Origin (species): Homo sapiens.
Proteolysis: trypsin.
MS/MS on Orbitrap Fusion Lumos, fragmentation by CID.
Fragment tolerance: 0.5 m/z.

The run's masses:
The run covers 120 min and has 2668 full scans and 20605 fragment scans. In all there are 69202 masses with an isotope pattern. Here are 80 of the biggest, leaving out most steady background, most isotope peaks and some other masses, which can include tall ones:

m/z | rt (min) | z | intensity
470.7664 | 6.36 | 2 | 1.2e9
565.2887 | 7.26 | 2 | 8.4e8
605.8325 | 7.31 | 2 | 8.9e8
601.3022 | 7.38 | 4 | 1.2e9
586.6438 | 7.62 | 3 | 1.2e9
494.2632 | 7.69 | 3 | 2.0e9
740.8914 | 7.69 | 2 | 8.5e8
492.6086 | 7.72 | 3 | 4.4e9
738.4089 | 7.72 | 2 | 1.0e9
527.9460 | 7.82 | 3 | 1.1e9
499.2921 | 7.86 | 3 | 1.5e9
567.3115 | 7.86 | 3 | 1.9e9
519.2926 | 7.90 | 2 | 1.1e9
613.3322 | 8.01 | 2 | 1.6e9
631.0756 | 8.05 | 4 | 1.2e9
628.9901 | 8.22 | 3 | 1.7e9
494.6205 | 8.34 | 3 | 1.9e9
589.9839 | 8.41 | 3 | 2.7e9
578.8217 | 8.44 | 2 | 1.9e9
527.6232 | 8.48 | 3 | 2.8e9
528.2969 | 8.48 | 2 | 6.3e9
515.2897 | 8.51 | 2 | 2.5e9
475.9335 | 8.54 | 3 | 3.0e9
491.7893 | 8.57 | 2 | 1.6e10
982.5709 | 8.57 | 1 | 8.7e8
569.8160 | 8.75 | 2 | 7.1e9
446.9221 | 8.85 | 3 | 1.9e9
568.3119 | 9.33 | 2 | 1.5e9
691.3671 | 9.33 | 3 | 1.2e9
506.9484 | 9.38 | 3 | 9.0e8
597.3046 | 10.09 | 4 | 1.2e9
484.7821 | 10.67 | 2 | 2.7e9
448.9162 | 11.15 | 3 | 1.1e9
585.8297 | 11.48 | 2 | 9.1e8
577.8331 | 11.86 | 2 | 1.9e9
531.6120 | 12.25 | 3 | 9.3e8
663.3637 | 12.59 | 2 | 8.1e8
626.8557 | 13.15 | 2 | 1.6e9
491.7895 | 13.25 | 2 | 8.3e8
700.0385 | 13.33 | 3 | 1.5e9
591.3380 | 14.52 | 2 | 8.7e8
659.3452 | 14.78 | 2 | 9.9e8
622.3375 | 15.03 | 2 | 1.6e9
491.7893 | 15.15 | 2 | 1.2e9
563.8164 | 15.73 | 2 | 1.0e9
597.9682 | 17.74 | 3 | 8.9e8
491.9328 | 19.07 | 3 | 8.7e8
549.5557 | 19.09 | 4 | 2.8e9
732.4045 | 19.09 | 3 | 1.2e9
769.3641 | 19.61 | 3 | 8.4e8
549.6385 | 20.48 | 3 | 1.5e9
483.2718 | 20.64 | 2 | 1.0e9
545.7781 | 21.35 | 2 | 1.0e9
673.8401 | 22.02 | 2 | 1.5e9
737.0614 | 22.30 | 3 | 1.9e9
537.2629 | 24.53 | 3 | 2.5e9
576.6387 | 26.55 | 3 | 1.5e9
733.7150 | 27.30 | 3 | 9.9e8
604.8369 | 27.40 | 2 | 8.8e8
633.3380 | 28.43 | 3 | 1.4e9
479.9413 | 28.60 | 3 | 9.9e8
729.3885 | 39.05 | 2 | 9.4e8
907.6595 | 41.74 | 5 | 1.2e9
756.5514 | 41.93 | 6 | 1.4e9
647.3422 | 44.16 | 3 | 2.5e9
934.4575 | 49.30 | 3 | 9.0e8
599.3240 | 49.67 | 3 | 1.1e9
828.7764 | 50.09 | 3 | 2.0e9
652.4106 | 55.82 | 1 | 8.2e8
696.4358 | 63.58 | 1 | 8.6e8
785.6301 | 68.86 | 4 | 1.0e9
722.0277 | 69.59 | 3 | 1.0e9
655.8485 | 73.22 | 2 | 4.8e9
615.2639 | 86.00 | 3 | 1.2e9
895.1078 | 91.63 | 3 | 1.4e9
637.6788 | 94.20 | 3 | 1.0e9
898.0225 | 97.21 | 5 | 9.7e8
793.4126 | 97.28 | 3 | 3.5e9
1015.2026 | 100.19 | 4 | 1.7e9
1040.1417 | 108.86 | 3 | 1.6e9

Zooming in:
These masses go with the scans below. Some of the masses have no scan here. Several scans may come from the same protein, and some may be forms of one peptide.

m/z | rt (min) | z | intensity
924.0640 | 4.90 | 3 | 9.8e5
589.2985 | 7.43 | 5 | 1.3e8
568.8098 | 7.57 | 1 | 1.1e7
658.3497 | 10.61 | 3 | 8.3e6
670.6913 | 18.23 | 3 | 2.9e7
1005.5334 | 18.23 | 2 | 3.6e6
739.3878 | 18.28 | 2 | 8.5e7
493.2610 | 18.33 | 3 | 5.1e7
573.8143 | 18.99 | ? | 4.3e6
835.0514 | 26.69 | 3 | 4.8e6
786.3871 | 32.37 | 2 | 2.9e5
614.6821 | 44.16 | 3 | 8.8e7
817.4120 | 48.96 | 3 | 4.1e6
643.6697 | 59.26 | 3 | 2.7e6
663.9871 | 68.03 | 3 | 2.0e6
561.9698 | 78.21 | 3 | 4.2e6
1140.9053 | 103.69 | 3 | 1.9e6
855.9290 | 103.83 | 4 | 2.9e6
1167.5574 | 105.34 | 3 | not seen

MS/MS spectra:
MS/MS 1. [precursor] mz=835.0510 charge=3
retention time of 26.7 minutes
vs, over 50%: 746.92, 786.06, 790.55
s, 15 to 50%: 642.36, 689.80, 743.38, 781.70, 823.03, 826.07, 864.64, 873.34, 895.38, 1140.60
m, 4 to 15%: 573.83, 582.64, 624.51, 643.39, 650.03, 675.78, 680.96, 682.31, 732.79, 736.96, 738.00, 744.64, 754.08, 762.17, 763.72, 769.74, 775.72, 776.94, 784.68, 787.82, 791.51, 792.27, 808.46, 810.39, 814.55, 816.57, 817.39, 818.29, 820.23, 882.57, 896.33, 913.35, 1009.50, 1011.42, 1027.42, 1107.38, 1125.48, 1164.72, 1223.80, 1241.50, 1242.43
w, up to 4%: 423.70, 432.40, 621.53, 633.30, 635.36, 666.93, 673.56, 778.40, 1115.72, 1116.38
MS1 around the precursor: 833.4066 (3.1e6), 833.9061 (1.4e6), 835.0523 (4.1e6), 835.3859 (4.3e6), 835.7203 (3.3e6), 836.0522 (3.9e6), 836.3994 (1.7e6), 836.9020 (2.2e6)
Peak identities: y3 (432.40) | y11-H3PO4++ (633.30) | b3 (635.36) | y5 (642.36) | y5 isotope (643.39) | b9-H2O++ (680.96) | y11++ (682.31) | b9++ (689.80) | b10-H2O++ or y12-H2O++ (738.00) | y12++ or b10++ (746.92) | b11++ (790.55) | y6 (823.03) | b13-H3PO4++ (882.57) | y8-H3PO4 (913.35) | y8 or b6 (1011.42) | y9-H3PO4 or b15-H2O++ (1027.42) | b17-H3PO4++ (1116.38) | y9 (1125.48) | b7 (1140.60) | b8 (1241.50) | b8 isotope (1242.43)
ID: [TMT6plex]-QYNQTFETHNSTT[Phospho]PLQER (possible) / [TMT6plex]-QYNQTFETHNST[Phospho]TPLQER (unlikely) / [TMT6plex]-QYNQTFETHNS[Phospho]TTPLQER (unlikely)

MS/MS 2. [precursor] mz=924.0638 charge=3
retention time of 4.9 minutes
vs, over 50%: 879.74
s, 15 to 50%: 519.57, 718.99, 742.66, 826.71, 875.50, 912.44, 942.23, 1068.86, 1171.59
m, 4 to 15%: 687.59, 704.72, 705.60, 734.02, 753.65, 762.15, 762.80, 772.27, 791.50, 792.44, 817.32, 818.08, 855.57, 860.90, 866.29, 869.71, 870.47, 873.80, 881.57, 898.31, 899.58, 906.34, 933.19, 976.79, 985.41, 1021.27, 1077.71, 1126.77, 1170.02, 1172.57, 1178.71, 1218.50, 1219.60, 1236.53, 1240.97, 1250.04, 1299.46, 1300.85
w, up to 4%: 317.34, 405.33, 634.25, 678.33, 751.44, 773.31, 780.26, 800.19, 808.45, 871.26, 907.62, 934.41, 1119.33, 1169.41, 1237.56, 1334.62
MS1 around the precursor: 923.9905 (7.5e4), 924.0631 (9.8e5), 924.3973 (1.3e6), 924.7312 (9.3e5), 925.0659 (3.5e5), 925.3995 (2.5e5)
Peak identities: b1 (317.34) | y5 (634.25) | y13-H3PO4++ (687.59) | b13++ (718.99) | y14-H3PO4++ (751.44) | y14-H2O++ or y7-NH3 (791.50) | y7 (808.45) | b15++ (826.71) | b18-H3PO4++ (933.19) | b19-H3PO4++ (976.79) | b9 (985.41) | b20++ (1068.86) | b21-H3PO4++ (1077.71) | y10 (1119.33) | b21++ (1126.77) | b11 (1171.59) | b11 isotope (1172.57) | y12-H3PO4 (1236.53) | y12-H3PO4 isotope (1237.56) | b12 (1299.46) | y12 (1334.62)
ID: [TMT6plex]-SPPASSAASADQHSQSGS[Phospho]SSDNTER (unlikely) / [TMT6plex]-SPPASSAASADQHSQS[Phospho]GSSSDNTER (unlikely) / [TMT6plex]-SPPASSAASADQHSQSGSS[Phospho]SDNTER (unlikely) / [TMT6plex]-SPPASSAASADQHSQSGSSS[Phospho]DNTER (unlikely)

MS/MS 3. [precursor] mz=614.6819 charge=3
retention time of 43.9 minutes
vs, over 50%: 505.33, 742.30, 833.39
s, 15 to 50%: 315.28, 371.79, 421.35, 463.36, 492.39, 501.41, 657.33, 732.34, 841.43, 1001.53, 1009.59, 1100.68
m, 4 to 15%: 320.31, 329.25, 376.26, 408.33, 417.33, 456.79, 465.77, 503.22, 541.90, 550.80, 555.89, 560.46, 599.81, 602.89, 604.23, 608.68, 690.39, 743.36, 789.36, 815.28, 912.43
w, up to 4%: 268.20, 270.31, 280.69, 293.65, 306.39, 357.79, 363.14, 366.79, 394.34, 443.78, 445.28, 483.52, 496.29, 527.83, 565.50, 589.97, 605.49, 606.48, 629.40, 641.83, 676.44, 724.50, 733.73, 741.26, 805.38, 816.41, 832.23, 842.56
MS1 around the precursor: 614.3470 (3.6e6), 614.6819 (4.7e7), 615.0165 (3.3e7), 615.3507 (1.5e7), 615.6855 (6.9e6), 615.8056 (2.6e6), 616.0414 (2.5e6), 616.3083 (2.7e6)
Peak identities: y4++ (315.28) | y5++ (371.79) | y1 (376.26) | b6++ (417.33) | y6++ (421.35) | y7++ or b7-H2O++ (456.79) | y2 (463.36) | b7++ (465.77) | b8-H2O++ (492.39) | y8-H2O++ (496.29) | b8++ (501.41) | b3 (503.22) | y8++ (505.33) | b9-H2O++ (541.90) | b9++ (550.80) | y9++ (555.89) | y3 (560.46) | b4 (604.23) | y4 (629.40) | b11++ (641.83) | b12++ (690.39) | y5-H2O (724.50) | b5 (732.34) | y5 (742.30) | y5 isotope (743.36) | b6-H2O (815.28) | b6 (833.39) | y6 (841.43) | y6 isotope (842.56) | b8 (1001.53) | y8 (1009.59) | b9 (1100.68)
ID: [TMT6plex]-GTDTQTPAVLS[Dehydrated]PSK[TMT6plex] (probable)

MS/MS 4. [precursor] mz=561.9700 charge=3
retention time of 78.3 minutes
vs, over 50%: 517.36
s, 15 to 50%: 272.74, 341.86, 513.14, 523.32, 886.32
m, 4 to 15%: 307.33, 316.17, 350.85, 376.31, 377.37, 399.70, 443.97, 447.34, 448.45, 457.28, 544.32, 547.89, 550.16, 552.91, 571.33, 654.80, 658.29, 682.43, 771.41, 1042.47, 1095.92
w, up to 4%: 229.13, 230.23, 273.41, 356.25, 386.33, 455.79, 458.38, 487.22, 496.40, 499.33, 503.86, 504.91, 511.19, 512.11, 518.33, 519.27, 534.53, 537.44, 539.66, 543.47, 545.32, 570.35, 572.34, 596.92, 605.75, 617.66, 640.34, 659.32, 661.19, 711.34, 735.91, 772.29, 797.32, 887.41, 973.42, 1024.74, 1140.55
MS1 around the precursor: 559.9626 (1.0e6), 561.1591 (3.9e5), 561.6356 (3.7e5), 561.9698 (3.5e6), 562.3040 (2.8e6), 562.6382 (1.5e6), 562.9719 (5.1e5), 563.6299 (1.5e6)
Peak identities: y3++ (272.74) | y4-H3PO4++ (307.33) | y5-H3PO4++ (350.85) | y4++ (356.25) | y1 (376.31) | y5++ (399.70) | b6++ (443.97) | y2 (447.34) | y2 isotope (448.45) | y6++ (457.28) | b7++ (487.22) | y3 (544.32) | y3 isotope (545.32) | b9-H3PO4++ (570.35) | b3 (571.33) | b3 isotope (572.34) | b4-H2O (640.34) | b10++ (654.80) | b4 (658.29) | b4 isotope (659.32) | b5 (771.41) | b5 isotope (772.29) | b6 (886.32) | b6 isotope (887.41) | b7 (973.42) | b8-H3PO4 (1042.47) | b8 (1140.55)
ID: [TMT6plex]-DLISLDSS[Phospho]PAK[TMT6plex] (confident)

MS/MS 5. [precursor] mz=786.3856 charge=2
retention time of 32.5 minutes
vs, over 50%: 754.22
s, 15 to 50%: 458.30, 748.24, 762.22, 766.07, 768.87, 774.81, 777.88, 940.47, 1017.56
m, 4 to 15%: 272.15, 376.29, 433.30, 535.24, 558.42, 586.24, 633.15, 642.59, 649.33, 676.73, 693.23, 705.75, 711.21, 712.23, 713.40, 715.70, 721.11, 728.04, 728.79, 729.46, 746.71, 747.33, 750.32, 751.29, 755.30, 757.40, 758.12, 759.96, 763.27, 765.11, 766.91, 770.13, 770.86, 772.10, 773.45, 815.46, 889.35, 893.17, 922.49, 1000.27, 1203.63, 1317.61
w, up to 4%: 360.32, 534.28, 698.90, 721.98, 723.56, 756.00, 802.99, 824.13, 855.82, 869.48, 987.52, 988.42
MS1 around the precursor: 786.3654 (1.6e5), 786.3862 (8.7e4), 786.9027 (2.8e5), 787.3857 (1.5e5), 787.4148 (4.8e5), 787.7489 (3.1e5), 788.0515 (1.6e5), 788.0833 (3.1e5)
Peak identities: none
ID: unidentified

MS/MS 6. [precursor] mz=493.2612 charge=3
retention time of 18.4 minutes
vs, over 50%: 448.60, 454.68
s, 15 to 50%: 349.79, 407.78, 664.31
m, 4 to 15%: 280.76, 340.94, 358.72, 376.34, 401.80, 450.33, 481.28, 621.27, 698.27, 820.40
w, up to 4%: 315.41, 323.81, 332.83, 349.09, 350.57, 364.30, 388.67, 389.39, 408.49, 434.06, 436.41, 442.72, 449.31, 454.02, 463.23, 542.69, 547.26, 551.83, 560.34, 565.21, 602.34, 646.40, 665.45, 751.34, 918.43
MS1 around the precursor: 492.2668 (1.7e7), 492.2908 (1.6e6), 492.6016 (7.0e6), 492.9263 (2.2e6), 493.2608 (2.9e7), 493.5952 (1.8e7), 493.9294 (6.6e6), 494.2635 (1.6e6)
Peak identities: y3++ (280.76) | y4-H3PO4++ (315.41) | b4-H2O++ (323.81) | y5-H3PO4++ (358.72) | y4++ (364.30) | y5++ (407.78) | y6-H2O++ or y6-NH3++ (448.60) | y2 (463.23) | b8++ (551.83) | y3 (560.34) | b3 (565.21) | b4 (664.31) | b4 isotope (665.45) | b5 (751.34) | b6-H3PO4 (820.40) | b6 (918.43)
ID: [TMT6plex]-YATVSS[Phospho]PSK[TMT6plex] (confident)

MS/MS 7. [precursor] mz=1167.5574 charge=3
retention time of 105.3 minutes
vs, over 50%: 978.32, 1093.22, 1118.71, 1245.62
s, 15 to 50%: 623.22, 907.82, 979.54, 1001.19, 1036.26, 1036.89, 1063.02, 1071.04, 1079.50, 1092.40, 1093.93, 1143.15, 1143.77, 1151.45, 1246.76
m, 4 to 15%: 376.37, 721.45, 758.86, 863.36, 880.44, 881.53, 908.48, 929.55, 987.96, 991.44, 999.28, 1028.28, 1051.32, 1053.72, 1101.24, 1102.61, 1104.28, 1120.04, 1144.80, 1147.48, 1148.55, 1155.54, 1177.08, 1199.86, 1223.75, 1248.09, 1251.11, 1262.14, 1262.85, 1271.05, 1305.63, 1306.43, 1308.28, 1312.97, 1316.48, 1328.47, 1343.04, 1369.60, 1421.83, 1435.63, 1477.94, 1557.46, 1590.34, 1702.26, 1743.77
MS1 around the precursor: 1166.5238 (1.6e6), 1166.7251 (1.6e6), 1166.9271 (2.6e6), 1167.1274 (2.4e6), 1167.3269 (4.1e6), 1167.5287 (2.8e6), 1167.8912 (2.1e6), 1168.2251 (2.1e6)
Peak identities: y1 (376.37) | b14-H2O++ or y5-H2O (863.36) | y6-H3PO4 or y15-H3PO4++ (880.44) | b15++ (907.82) | y6 (978.32) | b16++ (1001.19) | b17++ (1036.26) | b19-H3PO4++ (1079.50) | b18++ (1093.22) | b20++ (1177.08) | y9 (1245.62) | y9 isotope (1246.76) | y22-H3PO4++ (1308.28) | y10 (1316.48) | b12 (1557.46) | b14 (1743.77)
ID: [TMT6plex]-SGEVDATS[Phospho]DQEESVAWALAPAVPQS[Phospho]PLK[TMT6plex] (unlikely) / [TMT6plex]-SGEVDATSDQEES[Phospho]VAWALAPAVPQS[Phospho]PLK[TMT6plex] (unlikely) / [TMT6plex]-S[Phospho]GEVDATSDQEESVAWALAPAVPQS[Phospho]PLK[TMT6plex] (unlikely) / [TMT6plex]-SGEVDAT[Phospho]SDQEESVAWALAPAVPQS[Phospho]PLK[TMT6plex] (unlikely)

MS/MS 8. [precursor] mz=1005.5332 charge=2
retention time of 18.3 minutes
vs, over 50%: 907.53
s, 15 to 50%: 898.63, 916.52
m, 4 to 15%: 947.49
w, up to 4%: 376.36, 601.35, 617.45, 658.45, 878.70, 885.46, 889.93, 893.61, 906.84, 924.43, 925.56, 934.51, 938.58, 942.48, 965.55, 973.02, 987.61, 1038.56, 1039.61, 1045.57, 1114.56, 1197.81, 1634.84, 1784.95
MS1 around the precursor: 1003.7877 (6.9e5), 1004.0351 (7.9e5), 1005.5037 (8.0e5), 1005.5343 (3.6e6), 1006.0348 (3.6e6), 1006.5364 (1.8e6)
Peak identities: y1 (376.36) | b4 (601.35) | y3 (617.45) | y5-H2O (947.49) | y5 (965.55) | b6 (1045.57) | b7-H3PO4 (1114.56) | b10 (1634.84)
ID: [TMT6plex]-ATQASK[TMT6plex]S[Phospho]T[Phospho]QLK[TMT6plex] (probable) / [TMT6plex]-ATQAS[Phospho]K[TMT6plex]ST[Phospho]QLK[TMT6plex] (unlikely)

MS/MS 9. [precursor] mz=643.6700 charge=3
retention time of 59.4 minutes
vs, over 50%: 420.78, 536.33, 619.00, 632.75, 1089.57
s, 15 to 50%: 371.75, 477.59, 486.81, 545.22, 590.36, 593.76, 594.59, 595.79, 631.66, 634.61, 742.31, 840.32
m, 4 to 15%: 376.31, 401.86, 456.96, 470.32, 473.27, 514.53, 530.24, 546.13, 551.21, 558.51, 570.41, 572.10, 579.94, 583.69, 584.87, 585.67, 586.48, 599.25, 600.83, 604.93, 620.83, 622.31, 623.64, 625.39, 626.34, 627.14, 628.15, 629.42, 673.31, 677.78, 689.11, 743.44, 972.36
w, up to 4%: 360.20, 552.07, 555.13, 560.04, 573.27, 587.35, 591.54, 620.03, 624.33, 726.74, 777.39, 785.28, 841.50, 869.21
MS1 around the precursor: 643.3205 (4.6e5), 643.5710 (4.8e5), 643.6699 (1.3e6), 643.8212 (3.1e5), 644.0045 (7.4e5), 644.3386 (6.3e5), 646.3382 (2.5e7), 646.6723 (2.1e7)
Peak identities: y5-H3PO4++ (371.75) | y1 (376.31) | y5++ (420.78) | b3 (473.27) | y2 (477.59) | b8-H2O++ (486.81) | b9-H2O++ (536.33) | b9++ (545.22) | y3-H2O (558.51) | y9-H3PO4++ (572.10) | b10++ (593.76) | y9++ (620.83) | b12-H3PO4++ or b11++ (677.78) | y5-H3PO4 (742.31) | y5 (840.32) | b9 (1089.57)
ID: [TMT6plex]-GADSELSTVPS[Phospho]VTK[TMT6plex] (probable) / [TMT6plex]-GADSELSTVPSVT[Phospho]K[TMT6plex] (unlikely)

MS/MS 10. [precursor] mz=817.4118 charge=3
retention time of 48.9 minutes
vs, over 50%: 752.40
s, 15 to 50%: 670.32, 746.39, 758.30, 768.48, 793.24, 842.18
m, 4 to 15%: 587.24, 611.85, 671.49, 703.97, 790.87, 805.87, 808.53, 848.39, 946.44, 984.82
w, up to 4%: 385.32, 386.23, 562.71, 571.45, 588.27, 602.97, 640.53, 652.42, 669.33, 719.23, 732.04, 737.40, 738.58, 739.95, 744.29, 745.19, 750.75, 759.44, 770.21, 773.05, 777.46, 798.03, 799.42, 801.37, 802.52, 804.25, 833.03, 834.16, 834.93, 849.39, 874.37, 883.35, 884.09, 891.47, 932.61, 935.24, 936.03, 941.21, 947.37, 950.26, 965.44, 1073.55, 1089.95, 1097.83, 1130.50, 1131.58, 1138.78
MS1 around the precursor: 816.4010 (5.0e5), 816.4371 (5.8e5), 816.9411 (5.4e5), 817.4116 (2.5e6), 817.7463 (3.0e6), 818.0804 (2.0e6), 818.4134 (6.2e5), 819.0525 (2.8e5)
Peak identities: y3 (385.32) | b3 (587.24) | b3 isotope (588.27) | b6++ (611.85) | b4-H3PO4 (670.32) | b4-H3PO4 isotope (671.49) | b9-H3PO4++ (703.97) | y6 (752.40) | b4 (768.48) | y13-H3PO4++ or y12++ (793.24) | y13++ (842.18) | y14++ (932.61) | y8 (946.44) | y8 isotope (947.37) | b13++ (950.26) | b14-H3PO4++ (984.82)
ID: [TMT6plex]-QNDT[Phospho]PK[TMT6plex]GPQPPTVS[Phospho]PIR (possible) / [TMT6plex]-QNDT[Phospho]PK[TMT6plex]GPQPPT[Phospho]VSPIR (possible)

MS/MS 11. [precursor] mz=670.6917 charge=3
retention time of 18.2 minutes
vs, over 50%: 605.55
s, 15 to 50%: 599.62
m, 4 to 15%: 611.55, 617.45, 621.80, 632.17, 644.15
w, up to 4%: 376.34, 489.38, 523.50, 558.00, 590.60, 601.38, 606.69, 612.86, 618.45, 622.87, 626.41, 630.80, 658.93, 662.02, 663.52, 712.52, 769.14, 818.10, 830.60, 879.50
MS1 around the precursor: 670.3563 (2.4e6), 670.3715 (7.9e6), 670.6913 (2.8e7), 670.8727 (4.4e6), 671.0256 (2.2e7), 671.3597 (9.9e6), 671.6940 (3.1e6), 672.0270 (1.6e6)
Peak identities: y1 (376.34) | b6++ (523.50) | b7-H3PO4++ (558.00) | y3-H2O (599.62) | y3 (617.45) | y3 isotope (618.45)
ID: [TMT6plex]-ATQASK[TMT6plex]S[Phospho]T[Phospho]QLK[TMT6plex] (likely) / [TMT6plex]-ATQAS[Phospho]K[TMT6plex]ST[Phospho]QLK[TMT6plex] (unlikely)

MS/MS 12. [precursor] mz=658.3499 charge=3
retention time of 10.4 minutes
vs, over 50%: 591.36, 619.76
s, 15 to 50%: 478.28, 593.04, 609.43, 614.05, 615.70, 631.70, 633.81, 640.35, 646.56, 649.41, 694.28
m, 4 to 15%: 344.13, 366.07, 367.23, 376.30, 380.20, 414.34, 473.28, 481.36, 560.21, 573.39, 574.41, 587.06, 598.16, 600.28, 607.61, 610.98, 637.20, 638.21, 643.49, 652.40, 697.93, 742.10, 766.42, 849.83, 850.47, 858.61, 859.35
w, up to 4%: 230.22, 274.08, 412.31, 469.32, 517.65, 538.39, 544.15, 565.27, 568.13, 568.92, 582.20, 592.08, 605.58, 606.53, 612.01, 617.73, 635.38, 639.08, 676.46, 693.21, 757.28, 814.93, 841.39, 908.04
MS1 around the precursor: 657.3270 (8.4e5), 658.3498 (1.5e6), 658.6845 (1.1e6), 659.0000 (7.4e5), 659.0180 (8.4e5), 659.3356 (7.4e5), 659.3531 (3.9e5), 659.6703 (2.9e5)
Peak identities: b1 (344.13) | y1 (376.30) | y2 (473.28) | y6++ (478.28) | b2 (481.36) | b3 (538.39) | y8++ (591.36) | b5-H3PO4 (694.28)
ID: [TMT6plex]-NHGSS[Phospho]PEQVVRPK[TMT6plex] (likely) / [TMT6plex]-NHGS[Phospho]SPEQVVRPK[TMT6plex] (unlikely)

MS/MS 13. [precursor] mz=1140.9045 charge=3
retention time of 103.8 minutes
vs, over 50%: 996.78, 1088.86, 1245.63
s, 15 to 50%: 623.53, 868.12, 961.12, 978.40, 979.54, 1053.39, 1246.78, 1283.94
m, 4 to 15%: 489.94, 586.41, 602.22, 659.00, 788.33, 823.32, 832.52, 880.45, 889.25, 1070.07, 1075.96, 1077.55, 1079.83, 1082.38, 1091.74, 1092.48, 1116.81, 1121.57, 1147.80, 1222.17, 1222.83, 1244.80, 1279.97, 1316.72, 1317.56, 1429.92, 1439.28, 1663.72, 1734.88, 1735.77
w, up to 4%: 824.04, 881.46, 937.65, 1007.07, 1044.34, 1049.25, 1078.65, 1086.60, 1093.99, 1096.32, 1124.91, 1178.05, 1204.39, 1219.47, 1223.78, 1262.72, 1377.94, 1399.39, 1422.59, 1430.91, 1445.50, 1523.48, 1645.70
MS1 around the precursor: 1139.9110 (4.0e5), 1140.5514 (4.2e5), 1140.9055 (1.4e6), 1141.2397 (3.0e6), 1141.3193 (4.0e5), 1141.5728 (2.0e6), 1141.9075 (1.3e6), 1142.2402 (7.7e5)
Peak identities: y3 (586.41) | b4 (602.22) | y9++ (623.53) | y10++ (659.00) | b6 (788.33) | b14-H2O++ (823.32) | b14++ (832.52) | b15++ (868.12) | b16++ (961.12) | y6 (978.40) | b17++ (996.78) | b18++ (1053.39) | y7 (1077.55) | y7 isotope (1078.65) | b19++ (1088.86) | y19-H3PO4++ (1116.81) | y9-H3PO4 (1147.80) | b10 (1219.47) | b22++ (1222.17) | y9 (1245.63) | y9 isotope (1246.78) | y10 (1316.72) | y11 (1429.92) | y11 isotope (1430.91) | b14-H2O (1645.70) | b14 (1663.72) | b15 (1734.88)
ID: [TMT6plex]-SGEVDATSDQEESVAWALAPAVPQS[Phospho]PLK[TMT6plex] (confident)

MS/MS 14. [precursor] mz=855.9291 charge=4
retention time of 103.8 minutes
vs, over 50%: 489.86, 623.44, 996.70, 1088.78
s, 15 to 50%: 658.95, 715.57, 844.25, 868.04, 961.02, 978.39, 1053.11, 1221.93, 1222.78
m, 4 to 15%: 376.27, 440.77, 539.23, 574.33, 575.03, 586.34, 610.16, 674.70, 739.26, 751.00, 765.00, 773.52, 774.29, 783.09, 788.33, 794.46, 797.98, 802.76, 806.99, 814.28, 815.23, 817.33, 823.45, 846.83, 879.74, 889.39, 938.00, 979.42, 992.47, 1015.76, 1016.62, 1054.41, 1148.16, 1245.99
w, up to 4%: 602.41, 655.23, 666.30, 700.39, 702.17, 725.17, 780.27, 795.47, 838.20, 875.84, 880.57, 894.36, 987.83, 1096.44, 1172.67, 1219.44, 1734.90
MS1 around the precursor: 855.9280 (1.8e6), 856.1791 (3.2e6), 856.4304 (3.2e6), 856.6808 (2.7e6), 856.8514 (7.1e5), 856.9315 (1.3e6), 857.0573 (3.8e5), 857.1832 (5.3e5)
Same neutral mass as scan 13, at another charge and at about the same time. Shared peaks include that scan's b17++, b18++, b19++, b22++, y3, y6, y9++ and y10++.
Peak identities: y1 (376.27) | y6-H3PO4++ (440.77) | y6++ (489.86) | y7++ (539.23) | a4 or y9-H3PO4++ (574.33) | y3 (586.34) | b4 (602.41) | y9++ (623.44) | y10++ (658.95) | y11-H3PO4++ (666.30) | y11++ (715.57) | y12++ (751.00) | b6 (788.33) | b14-H2O++ (823.45) | y13++ (844.25) | b15++ (868.04) | y14++ (879.74) | b7 (889.39) | b16++ (961.02) | y6 (978.39) | y6 isotope (979.42) | b17++ (996.70) | b18++ (1053.11) | b19++ (1088.78) | b21++ (1172.67) | b10 (1219.44) | b22++ (1221.93)
ID: [TMT6plex]-SGEVDATSDQEESVAWALAPAVPQS[Phospho]PLK[TMT6plex] (confident)

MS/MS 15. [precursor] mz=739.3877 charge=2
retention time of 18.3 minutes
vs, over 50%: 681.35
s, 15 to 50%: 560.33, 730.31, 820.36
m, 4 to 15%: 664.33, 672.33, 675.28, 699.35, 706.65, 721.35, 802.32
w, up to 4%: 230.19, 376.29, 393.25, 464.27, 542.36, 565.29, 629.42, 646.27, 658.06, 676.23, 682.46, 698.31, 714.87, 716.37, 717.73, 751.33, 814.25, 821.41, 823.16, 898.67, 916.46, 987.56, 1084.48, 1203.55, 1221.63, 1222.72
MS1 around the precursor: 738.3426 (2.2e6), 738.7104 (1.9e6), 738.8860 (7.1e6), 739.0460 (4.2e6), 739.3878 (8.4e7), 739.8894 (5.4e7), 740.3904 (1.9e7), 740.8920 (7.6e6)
The same neutral mass as scan 6, at another charge and at about the same time. Shared peaks include scan 6's b3, b4 and y3.
Peak identities: y1 (376.29) | b1 (393.25) | b2 (464.27) | y3 (560.33) | b3 (565.29) | y4-H3PO4 (629.42) | b4-H2O (646.27) | b4 (664.33) | y5-H3PO4 (716.37) | p-H2O++ (730.31) | b6-H3PO4 (820.36) | b6-H3PO4 isotope (821.41) | y7-H3PO4 (916.46) | y8-H3PO4 (987.56) | b8-H2O (1084.48)
ID: [TMT6plex]-YATVSS[Phospho]PSK[TMT6plex] (probable)

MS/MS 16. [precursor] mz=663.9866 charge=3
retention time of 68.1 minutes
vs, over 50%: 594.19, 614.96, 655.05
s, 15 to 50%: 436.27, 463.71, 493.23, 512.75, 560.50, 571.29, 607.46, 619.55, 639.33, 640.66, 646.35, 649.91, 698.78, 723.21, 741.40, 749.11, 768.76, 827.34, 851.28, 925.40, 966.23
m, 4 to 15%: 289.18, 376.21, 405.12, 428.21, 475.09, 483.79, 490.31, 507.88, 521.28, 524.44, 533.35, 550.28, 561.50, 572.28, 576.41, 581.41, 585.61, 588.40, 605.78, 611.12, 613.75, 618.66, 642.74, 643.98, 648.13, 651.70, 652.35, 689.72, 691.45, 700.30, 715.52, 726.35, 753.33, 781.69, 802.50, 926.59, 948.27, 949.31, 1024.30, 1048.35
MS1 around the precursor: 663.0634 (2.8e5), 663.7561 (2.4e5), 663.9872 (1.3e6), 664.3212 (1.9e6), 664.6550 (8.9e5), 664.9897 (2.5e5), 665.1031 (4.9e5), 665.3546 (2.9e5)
Peak identities: y2 (289.18) | a2 (428.21) | y3 (436.27) | b7-H3PO4++ (463.71) | y8++ (483.79) | y4 (493.23) | b7++ (512.75) | b8-H3PO4++ (521.28) | y9++ (533.35) | y5 (594.19) | y11++ (640.66) | b10-H3PO4++ (649.91) | b10-H2O++ (689.72) | b10++ (698.78) | b11-H3PO4++ (700.30) | y6 (723.21) | b12-H2O++ (768.76) | b13-H3PO4++ (802.50) | b6-H3PO4 (827.34) | y7 (851.28) | b6 (925.40) | y8-NH3 (949.31) | y8 (966.23) | y9-NH3 (1048.35)
ID: [TMT6plex]-LIS[Phospho]SSQVDQETGFNR (possible) / [TMT6plex]-LISS[Phospho]SQVDQETGFNR (possible) / [TMT6plex]-LISSS[Phospho]QVDQETGFNR (unlikely)

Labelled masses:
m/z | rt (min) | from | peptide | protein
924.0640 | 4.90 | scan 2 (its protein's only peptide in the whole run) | [TMT6plex]-SPPASSAASADQHSQSGS[Phospho]SSDNTER (site uncertain) | YAF2 (rests on one peptide)
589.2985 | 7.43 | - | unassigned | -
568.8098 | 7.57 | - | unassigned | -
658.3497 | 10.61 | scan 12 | [TMT6plex]-NHGSS[Phospho]PEQVVRPK[TMT6plex] (site uncertain) | PJA2
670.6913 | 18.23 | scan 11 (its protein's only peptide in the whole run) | [TMT6plex]-ATQASK[TMT6plex]S[Phospho]T[Phospho]QLK[TMT6plex] (site uncertain) | NCAPG (rests on one peptide)
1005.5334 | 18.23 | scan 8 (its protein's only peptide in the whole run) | [TMT6plex]-ATQASK[TMT6plex]S[Phospho]T[Phospho]QLK[TMT6plex] (site uncertain) | NCAPG (rests on one peptide)
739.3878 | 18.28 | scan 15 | [TMT6plex]-YATVSS[Phospho]PSK[TMT6plex] | OTUD4
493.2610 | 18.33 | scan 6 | [TMT6plex]-YATVSS[Phospho]PSK[TMT6plex] | OTUD4
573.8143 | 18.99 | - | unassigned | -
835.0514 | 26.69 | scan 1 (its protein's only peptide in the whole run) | [TMT6plex]-QYNQTFETHNSTT[Phospho]PLQER (site uncertain) | CENPN (rests on one peptide)
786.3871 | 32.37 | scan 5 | unassigned | -
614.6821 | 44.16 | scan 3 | [TMT6plex]-GTDTQTPAVLS[Dehydrated]PSK[TMT6plex] | NOP2
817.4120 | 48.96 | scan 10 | [TMT6plex]-QNDT[Phospho]PK[TMT6plex]GPQPPTVS[Phospho]PIR (site uncertain) | NOP2
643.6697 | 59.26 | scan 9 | [TMT6plex]-GADSELSTVPS[Phospho]VTK[TMT6plex] (site uncertain) | NOP2
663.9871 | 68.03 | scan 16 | [TMT6plex]-LIS[Phospho]SSQVDQETGFNR (site uncertain) | PJA2
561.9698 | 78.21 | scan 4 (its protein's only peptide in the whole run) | [TMT6plex]-DLISLDSS[Phospho]PAK[TMT6plex] | SOX13 (rests on one peptide)
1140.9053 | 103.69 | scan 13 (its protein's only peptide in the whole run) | [TMT6plex]-SGEVDATSDQEESVAWALAPAVPQS[Phospho]PLK[TMT6plex] | HJURP (rests on one peptide)
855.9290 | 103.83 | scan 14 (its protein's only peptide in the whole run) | [TMT6plex]-SGEVDATSDQEESVAWALAPAVPQS[Phospho]PLK[TMT6plex] | HJURP (rests on one peptide)
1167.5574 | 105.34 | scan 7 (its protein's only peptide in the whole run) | [TMT6plex]-SGEVDATS[Phospho]DQEESVAWALAPAVPQS[Phospho]PLK[TMT6plex] (site uncertain) | HJURP (rests on one peptide)

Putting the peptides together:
- Scans 3, 9 and 10: 3 peptides of 28S rRNA (cytosine(4447)-C(5))-methyltransferase (NOP2, P46087). These scans cover residues 656-669, 722-735 and 773-789 of its 812 residues.
- Scans 12 and 16: 2 peptides of E3 ubiquitin-protein ligase Praja-2 (PJA2, O43164). These scans cover residues 305-317 and 321-335 of its 708 residues.